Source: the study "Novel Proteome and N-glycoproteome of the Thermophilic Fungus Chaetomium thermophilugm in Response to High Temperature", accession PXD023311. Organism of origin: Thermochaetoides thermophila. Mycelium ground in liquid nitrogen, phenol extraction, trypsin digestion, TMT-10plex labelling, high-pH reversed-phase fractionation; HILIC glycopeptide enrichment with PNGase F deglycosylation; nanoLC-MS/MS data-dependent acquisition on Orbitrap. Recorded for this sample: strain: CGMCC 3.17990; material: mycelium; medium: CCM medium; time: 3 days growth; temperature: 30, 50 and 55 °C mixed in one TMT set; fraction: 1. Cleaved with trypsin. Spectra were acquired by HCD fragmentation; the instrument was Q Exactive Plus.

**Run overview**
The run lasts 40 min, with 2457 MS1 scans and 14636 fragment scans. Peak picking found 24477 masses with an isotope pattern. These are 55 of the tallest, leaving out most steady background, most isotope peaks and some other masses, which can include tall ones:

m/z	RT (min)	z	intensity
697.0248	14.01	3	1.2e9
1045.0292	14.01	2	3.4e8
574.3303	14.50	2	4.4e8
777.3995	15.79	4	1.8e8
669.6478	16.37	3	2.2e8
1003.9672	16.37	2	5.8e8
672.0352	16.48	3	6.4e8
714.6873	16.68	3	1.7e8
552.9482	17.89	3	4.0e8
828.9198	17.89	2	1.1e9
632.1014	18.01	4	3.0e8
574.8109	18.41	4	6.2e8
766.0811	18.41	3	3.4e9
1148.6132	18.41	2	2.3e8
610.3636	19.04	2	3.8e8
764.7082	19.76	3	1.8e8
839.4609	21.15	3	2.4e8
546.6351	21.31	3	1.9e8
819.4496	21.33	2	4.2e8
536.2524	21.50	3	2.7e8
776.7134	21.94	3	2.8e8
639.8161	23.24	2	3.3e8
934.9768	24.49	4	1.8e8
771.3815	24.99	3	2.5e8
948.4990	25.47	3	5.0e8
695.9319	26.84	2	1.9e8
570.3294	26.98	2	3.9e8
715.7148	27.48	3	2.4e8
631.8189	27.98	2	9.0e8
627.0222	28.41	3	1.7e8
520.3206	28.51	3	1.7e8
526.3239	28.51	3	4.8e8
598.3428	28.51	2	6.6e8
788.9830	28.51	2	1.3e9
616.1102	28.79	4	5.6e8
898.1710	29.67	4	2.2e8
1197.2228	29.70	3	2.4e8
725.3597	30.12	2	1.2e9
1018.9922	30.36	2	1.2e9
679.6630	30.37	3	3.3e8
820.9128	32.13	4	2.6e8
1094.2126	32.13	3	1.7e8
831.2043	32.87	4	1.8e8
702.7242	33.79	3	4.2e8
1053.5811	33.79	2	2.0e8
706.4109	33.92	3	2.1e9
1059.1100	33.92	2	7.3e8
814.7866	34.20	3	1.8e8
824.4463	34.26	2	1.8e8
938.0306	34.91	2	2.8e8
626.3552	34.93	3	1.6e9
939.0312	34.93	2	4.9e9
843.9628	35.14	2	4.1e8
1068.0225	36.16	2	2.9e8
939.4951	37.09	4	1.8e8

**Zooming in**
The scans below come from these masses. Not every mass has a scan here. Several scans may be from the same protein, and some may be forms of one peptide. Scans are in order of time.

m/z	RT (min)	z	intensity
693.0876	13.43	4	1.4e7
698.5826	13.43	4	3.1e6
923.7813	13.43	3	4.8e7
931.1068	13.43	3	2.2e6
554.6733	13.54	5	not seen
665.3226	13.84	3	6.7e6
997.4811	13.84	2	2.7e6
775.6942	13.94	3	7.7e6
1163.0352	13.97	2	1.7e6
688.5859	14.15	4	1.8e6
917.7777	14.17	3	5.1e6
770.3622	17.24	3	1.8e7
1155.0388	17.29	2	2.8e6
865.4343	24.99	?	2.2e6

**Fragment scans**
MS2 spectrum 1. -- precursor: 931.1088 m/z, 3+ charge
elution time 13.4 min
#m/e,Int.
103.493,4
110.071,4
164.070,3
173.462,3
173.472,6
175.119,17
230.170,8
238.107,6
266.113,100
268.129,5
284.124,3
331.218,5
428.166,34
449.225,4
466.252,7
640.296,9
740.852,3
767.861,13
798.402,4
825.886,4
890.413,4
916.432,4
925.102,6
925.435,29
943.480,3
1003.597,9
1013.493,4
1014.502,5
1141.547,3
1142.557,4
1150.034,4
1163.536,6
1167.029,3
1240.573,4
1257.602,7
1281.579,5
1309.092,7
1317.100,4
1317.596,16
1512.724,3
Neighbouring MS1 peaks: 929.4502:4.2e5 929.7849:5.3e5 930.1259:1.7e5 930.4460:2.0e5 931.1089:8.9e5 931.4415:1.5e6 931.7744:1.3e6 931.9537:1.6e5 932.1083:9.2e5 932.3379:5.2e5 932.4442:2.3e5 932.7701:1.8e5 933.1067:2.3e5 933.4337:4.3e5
Peaks accounted for: {"110.071": "immonium H", "175.119": "y1", "230.170": "tag ion", "331.218": "b1", "449.225": "y4-NH3", "466.252": "y4", "798.402": "y7", "925.102": "prec-H2O+++", "925.435": "prec-NH3+++", "943.480": "b6", "1013.493": "y9", "1141.547": "y10", "1142.557": "y10 13C", "1167.029": "y21++", "1309.092": "b22++", "1512.724": "y14"}
Call: (tmt)-TQNQNQAQDQTAAQSQGFQPGHR + a sodium ion in place of a proton (+21.982 Da) (site open), probability 0.90

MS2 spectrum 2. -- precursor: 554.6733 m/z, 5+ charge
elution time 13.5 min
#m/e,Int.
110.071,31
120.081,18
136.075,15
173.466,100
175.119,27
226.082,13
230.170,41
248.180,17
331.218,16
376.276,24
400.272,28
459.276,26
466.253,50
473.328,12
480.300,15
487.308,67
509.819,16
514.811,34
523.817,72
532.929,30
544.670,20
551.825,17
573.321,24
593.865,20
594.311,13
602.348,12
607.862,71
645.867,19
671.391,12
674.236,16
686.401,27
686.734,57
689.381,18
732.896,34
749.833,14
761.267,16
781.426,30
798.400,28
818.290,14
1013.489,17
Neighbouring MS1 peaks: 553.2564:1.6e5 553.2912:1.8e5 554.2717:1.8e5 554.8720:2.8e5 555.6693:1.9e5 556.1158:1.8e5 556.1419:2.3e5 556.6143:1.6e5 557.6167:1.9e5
Compared with scan 1, this peptide measures about 21.97 Da lighter. Shared peaks include that scan's b1, y1, y4, y7 and y9.
Peaks accounted for: {"110.071": "immonium H", "120.081": "immonium F", "175.119": "y1", "230.170": "tag ion", "331.218": "b1", "459.276": "b2", "466.253": "y4", "573.321": "b3", "594.311": "y5", "798.400": "y7", "1013.489": "y9"}
Call: (tmt)-TQNQNQAQDQTAAQSQGFQPGHR, probability 0.90

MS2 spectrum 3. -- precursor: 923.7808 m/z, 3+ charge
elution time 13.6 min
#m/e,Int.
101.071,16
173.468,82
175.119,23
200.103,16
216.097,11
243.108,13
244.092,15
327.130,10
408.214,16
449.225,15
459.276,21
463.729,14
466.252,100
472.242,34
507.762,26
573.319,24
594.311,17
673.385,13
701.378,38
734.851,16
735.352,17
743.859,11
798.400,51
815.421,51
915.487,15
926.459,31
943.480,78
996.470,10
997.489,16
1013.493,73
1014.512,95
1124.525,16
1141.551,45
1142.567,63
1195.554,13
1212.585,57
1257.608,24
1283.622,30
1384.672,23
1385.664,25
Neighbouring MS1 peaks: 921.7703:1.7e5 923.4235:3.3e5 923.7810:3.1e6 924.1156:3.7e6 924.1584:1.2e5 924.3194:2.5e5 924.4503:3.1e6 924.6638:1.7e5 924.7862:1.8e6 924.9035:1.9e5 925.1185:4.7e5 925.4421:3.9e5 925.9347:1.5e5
The same neutral mass as scan 2, at another charge and at about the same time. Recurring here: scan 2's b2, b3, y1, y4, y5, y7 and y9.
Peaks accounted for: {"101.071": "immonium Q", "175.119": "y1", "200.103": "internal-QA", "216.097": "internal-QS", "243.108": "internal-QN", "244.092": "internal-QD", "449.225": "y4-NH3", "459.276": "b2", "463.729": "y8++", "466.252": "y4", "573.319": "b3", "594.311": "y5", "673.385": "a4", "701.378": "b4", "798.400": "y7", "815.421": "b5", "915.487": "a6", "926.459": "y8", "943.480": "b6", "996.470": "y9-NH3", "997.489": "b7-NH3", "1013.493": "y9", "1014.512": "b7", "1124.525": "y10-NH3", "1141.551": "y10", "1142.567": "b8", "1195.554": "y11-NH3", "1212.585": "y11", "1257.608": "b9", "1283.622": "y12", "1384.672": "y13", "1385.664": "b10"}
Call: (tmt)-TQNQNQAQDQTAAQSQGFQPGHR, probability 0.99

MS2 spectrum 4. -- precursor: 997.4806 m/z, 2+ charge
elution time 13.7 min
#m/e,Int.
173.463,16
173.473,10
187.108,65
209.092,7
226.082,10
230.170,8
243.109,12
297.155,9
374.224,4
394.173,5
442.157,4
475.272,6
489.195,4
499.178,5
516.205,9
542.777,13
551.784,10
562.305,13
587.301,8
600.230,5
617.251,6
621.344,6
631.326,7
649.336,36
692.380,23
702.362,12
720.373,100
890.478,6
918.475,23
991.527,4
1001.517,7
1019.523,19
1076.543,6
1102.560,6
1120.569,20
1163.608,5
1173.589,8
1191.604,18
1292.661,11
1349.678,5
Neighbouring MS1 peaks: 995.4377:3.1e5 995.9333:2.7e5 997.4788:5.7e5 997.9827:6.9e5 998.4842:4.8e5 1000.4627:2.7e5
Peaks accounted for: {"187.108": "y2", "230.170": "tag ion", "243.109": "internal-NQ", "297.155": "y3-H2O", "374.224": "b2", "475.272": "b3", "562.305": "b4", "621.344": "a5", "631.326": "b5-H2O", "649.336": "b5", "692.380": "a6", "702.362": "b6-H2O", "720.373": "b6", "890.478": "a8", "918.475": "b8", "991.527": "a9", "1001.517": "b9-H2O", "1019.523": "b9", "1102.560": "b10-H2O", "1120.569": "b10", "1163.608": "a11", "1173.589": "b11-H2O", "1191.604": "b11", "1292.661": "b12", "1349.678": "b13"}
Call: (tmt)-GSTSSAPTTTATGSENQPA, probability 0.99

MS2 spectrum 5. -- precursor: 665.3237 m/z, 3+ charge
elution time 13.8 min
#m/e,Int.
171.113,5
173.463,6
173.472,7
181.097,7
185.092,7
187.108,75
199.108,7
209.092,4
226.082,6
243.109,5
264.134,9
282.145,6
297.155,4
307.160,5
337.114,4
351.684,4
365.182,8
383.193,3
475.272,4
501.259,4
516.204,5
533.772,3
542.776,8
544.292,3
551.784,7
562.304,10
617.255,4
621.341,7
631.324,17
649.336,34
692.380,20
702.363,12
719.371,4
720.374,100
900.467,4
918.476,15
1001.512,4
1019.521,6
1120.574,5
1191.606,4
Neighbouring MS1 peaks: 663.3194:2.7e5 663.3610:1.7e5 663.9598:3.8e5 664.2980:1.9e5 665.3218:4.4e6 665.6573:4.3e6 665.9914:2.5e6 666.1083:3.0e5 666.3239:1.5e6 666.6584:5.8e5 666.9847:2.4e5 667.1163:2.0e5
Same neutral mass as scan 4, at another charge and at about the same time. Shared peaks include scan 4's b4, b5, b6, b8, b9, b10, b11 and y2.
Peaks accounted for: {"171.113": "internal-PT-CO", "181.097": "internal-PT-H2O", "187.108": "y2", "199.108": "internal-PT", "243.109": "internal-NQ", "297.155": "y3-H2O", "475.272": "b3", "544.292": "b4-H2O", "562.304": "b4", "621.341": "a5", "631.324": "b5-H2O", "649.336": "b5", "692.380": "a6", "702.363": "b6-H2O", "720.374": "b6", "900.467": "b8-H2O", "918.476": "b8", "1001.512": "b9-H2O", "1019.521": "b9", "1120.574": "b10", "1191.606": "b11"}
Call: (tmt)-GSTSSAPTTTATGSENQPA, probability 0.99

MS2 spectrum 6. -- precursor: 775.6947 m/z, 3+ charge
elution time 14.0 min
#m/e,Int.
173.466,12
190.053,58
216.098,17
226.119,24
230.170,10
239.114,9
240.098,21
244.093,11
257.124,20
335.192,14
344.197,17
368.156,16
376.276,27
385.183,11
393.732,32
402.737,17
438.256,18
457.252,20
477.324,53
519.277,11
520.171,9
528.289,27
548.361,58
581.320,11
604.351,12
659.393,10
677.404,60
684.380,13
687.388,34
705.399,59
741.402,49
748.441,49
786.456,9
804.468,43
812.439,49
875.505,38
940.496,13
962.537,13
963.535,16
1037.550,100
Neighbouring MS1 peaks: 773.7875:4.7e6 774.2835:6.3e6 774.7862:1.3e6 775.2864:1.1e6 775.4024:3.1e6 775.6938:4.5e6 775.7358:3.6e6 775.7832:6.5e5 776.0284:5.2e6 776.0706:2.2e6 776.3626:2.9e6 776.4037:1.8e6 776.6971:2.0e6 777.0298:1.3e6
Peaks accounted for: {"190.053": "b1", "226.119": "internal-AGP", "257.124": "internal-QAG", "385.183": "internal-QQQ", "457.252": "y5", "519.277": "y12++", "520.171": "b4", "528.289": "y6", "684.380": "y8", "741.402": "y9", "812.439": "y10", "940.496": "y11", "1037.550": "y12"}
Call: (ac)-M(ox)DQSQQQQQQPQAGGVAGPAGR, probability 0.90

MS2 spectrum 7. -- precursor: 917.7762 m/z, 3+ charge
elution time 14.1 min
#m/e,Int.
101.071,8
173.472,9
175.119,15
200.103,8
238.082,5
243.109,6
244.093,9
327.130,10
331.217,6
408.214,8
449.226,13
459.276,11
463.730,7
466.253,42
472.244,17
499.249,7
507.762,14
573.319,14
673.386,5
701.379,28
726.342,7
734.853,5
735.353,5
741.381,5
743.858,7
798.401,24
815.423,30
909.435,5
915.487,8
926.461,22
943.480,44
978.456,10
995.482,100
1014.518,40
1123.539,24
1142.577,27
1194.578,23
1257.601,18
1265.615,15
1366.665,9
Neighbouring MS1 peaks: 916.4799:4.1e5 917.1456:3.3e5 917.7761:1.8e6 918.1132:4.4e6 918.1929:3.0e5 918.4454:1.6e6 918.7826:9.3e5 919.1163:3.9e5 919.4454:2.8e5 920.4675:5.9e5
Relative to scan 3, the neutral mass is about 18.01 Da lighter. Recurring here: that scan's b7, b8, b9, y1, y4, y7, y8 and y8++. Shifted by that mass: that scan's y9 to 995.482, y10 to 1123.539, y11 to 1194.578, y12 to 1265.615, y13 to 1366.665.
Peaks accounted for: {"101.071": "immonium Q", "175.119": "y1", "200.103": "internal-QA", "243.109": "internal-QN", "244.093": "internal-QD", "331.217": "b1", "449.226": "y4-NH3", "459.276": "b2", "463.730": "y8++", "466.253": "y4", "573.319": "b3", "673.386": "a4", "701.379": "b4", "741.381": "y6", "798.401": "y7", "815.423": "b5", "909.435": "y8-NH3", "915.487": "a6", "926.461": "y8", "943.480": "b6", "978.456": "y9-NH3", "995.482": "y9", "1014.518": "b7", "1123.539": "y10", "1142.577": "b8", "1194.578": "y11", "1257.601": "b9", "1265.615": "y12", "1366.665": "y13"}
Call: (tmt)-TQNQNQAQDQTAAQS(-h2o)QGFQPGHR, probability 0.90

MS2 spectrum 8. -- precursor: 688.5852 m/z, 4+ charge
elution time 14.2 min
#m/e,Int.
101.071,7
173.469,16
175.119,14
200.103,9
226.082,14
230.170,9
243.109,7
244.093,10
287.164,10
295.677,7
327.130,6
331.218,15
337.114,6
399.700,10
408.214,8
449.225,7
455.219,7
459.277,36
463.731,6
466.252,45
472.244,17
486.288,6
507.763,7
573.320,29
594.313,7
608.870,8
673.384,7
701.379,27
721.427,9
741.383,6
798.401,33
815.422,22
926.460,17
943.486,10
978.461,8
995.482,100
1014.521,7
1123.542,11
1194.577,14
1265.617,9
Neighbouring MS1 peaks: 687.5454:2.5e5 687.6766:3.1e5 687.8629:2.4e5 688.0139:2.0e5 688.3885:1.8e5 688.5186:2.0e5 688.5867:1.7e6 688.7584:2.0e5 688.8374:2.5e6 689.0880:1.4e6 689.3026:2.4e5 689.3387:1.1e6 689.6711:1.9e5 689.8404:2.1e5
The same neutral mass as scan 7, in a different charge state and at about the same time. The peaks in common include that scan's y6, y7, y8, y8++, y9, y10, y11 and y12.
Peaks accounted for: {"101.071": "immonium Q", "175.119": "y1", "200.103": "internal-QA", "230.170": "tag ion", "243.109": "internal-QN", "244.093": "internal-QD", "331.218": "b1", "399.700": "y7++", "449.225": "y4-NH3", "455.219": "y8-NH3++", "459.277": "b2", "463.731": "y8++", "466.252": "y4", "573.320": "b3", "594.313": "y5", "673.384": "a4", "701.379": "b4", "741.383": "y6", "798.401": "y7", "815.422": "b5", "926.460": "y8", "943.486": "b6", "978.461": "y9-NH3", "995.482": "y9", "1014.521": "b7", "1123.542": "y10", "1194.577": "y11", "1265.617": "y12"}
Call: (tmt)-TQNQNQAQDQTAAQS(-h2o)QGFQPGHR, probability 0.90

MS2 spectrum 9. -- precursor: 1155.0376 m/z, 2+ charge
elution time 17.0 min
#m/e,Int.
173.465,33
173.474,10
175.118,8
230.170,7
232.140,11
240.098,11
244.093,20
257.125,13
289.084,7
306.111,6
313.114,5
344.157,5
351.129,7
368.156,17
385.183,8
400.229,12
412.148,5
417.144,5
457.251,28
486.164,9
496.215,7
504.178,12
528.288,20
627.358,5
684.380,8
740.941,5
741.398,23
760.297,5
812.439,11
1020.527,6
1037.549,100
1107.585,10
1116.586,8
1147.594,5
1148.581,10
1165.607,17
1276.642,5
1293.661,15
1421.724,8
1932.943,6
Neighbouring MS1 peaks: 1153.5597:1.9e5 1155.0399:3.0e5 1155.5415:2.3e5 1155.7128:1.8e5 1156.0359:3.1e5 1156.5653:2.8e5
Relative to scan 6, the neutral mass is about 16.00 Da lighter. The peaks in common include scan 6's y5, y6, y8, y9, y10 and y12. Shifted by that mass: that scan's b4 to 504.178.
Peaks accounted for: {"175.118": "y1", "232.140": "y2", "244.093": "internal-DQ", "257.125": "internal-QQ", "289.084": "b2", "344.157": "internal-QSQ", "385.183": "internal-QQQ", "400.229": "y4", "417.144": "b3", "457.251": "y5", "486.164": "b4-H2O", "504.178": "b4", "528.288": "y6", "627.358": "y7", "684.380": "y8", "741.398": "y9", "760.297": "b6", "812.439": "y10", "1020.527": "y12-NH3", "1037.549": "y12", "1148.581": "y13-NH3", "1165.607": "y13", "1276.642": "y14-NH3", "1293.661": "y14", "1421.724": "y15"}
Call: (ac)-MDQSQQQQQQPQAGGVAGPAGR, probability 0.99

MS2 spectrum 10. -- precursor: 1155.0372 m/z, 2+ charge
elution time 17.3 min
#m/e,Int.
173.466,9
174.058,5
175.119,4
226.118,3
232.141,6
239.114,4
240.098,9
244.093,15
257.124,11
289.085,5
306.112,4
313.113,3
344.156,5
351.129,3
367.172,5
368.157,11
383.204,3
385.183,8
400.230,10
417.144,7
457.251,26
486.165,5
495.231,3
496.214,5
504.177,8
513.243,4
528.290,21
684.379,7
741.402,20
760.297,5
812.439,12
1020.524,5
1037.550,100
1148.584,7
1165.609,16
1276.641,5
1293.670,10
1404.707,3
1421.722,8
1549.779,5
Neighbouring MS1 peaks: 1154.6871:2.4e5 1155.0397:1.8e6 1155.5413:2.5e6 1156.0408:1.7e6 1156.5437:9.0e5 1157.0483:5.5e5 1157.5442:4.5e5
The same precursor as scan 9 and at about the same time. The peaks in common include that scan's y6, y8, y9, y10, y12, y13, y14 and y15.
Peaks accounted for: {"174.058": "b1", "175.119": "y1", "226.118": "internal-QP", "232.141": "y2", "244.093": "internal-DQ", "257.124": "internal-QQ", "289.085": "b2", "344.156": "internal-QSQ", "383.204": "y4-NH3", "385.183": "internal-QQQ", "400.230": "y4", "417.144": "b3", "457.251": "y5", "486.165": "b4-H2O", "504.177": "b4", "513.243": "internal-QQQQ", "528.290": "y6", "684.379": "y8", "741.402": "y9", "760.297": "b6", "812.439": "y10", "1020.524": "y12-NH3", "1037.550": "y12", "1148.584": "y13-NH3", "1165.609": "y13", "1276.641": "y14-NH3", "1293.670": "y14", "1404.707": "y15-NH3", "1421.722": "y15", "1549.779": "y16"}
Call: (ac)-MDQSQQQQQQPQAGGVAGPAGR, probability 0.99

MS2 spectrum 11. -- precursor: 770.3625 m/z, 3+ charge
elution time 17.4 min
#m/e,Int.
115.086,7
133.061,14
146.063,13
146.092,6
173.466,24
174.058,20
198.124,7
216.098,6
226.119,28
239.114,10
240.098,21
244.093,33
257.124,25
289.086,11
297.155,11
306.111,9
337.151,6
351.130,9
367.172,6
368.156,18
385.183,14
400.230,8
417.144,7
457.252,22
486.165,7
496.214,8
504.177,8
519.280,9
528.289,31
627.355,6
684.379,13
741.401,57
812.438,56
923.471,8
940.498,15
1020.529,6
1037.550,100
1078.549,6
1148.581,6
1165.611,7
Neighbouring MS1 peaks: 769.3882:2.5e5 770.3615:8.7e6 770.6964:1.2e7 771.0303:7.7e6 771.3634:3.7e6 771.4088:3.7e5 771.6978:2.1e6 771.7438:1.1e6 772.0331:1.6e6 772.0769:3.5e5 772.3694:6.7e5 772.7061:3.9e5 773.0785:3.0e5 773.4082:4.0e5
Same neutral mass as scan 9, at another charge and at about the same time. Shared peaks include scan 9's y5, y6, y7, y8, y9, y10, y12 and y13.
Peaks accounted for: {"146.063": "a1", "174.058": "b1", "198.124": "internal-QP-CO", "216.098": "internal-QS", "226.119": "internal-QP", "244.093": "internal-DQ", "257.124": "internal-QQ", "289.086": "b2", "297.155": "internal-PQA", "385.183": "internal-QQQ", "400.230": "y4", "417.144": "b3", "457.252": "y5", "486.165": "b4-H2O", "504.177": "b4", "519.280": "y12++", "528.289": "y6", "627.355": "y7", "684.379": "y8", "741.401": "y9", "812.438": "y10", "923.471": "y11-NH3", "940.498": "y11", "1020.529": "y12-NH3", "1037.550": "y12", "1148.581": "y13-NH3", "1165.611": "y13"}
Call: (ac)-MDQSQQQQQQPQAGGVAGPAGR, probability 0.99

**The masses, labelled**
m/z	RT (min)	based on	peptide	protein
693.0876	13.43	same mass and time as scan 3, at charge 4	(tmt)-TQNQNQAQDQTAAQSQGFQPGHR	RNB domain-containing protein (G0S7F4)
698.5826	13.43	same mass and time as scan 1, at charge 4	(tmt)-TQNQNQAQDQTAAQSQGFQPGHR and a sodium ion in place of a proton (+21.982 Da), position not fixed by the fragments	RNB domain-containing protein (G0S7F4)
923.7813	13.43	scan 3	(tmt)-TQNQNQAQDQTAAQSQGFQPGHR	RNB domain-containing protein (G0S7F4)
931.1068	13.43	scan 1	(tmt)-TQNQNQAQDQTAAQSQGFQPGHR plus a sodium ion in place of a proton (+21.982 Da), site not determined	RNB domain-containing protein (G0S7F4)
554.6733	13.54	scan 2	(tmt)-TQNQNQAQDQTAAQSQGFQPGHR	RNB domain-containing protein (G0S7F4)
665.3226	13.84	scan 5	(tmt)-GSTSSAPTTTATGSENQPA	RNB domain-containing protein (G0S7F4)
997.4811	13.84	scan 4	(tmt)-GSTSSAPTTTATGSENQPA	RNB domain-containing protein (G0S7F4)
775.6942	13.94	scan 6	(ac)-M(ox)DQSQQQQQQPQAGGVAGPAGR	RNB domain-containing protein (G0S7F4)
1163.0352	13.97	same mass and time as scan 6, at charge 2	(ac)-M(ox)DQSQQQQQQPQAGGVAGPAGR	RNB domain-containing protein (G0S7F4)
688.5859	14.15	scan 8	(tmt)-TQNQNQAQDQTAAQS(-h2o)QGFQPGHR	RNB domain-containing protein (G0S7F4)
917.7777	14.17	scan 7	(tmt)-TQNQNQAQDQTAAQS(-h2o)QGFQPGHR	RNB domain-containing protein (G0S7F4)
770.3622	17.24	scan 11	(ac)-MDQSQQQQQQPQAGGVAGPAGR	RNB domain-containing protein (G0S7F4)
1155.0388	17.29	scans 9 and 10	(ac)-MDQSQQQQQQPQAGGVAGPAGR	RNB domain-containing protein (G0S7F4)
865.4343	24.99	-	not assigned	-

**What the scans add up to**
- Scans 1, 2, 3, 4, 5, 6, 7, 8, 9, 10 and 11: 3 peptides of RNB domain-containing protein (CTHT_0027950, G0S7F4, Chaetomium thermophilum). These scans cover residues 1-22, 219-237 and 293-315 of its 1348 residues.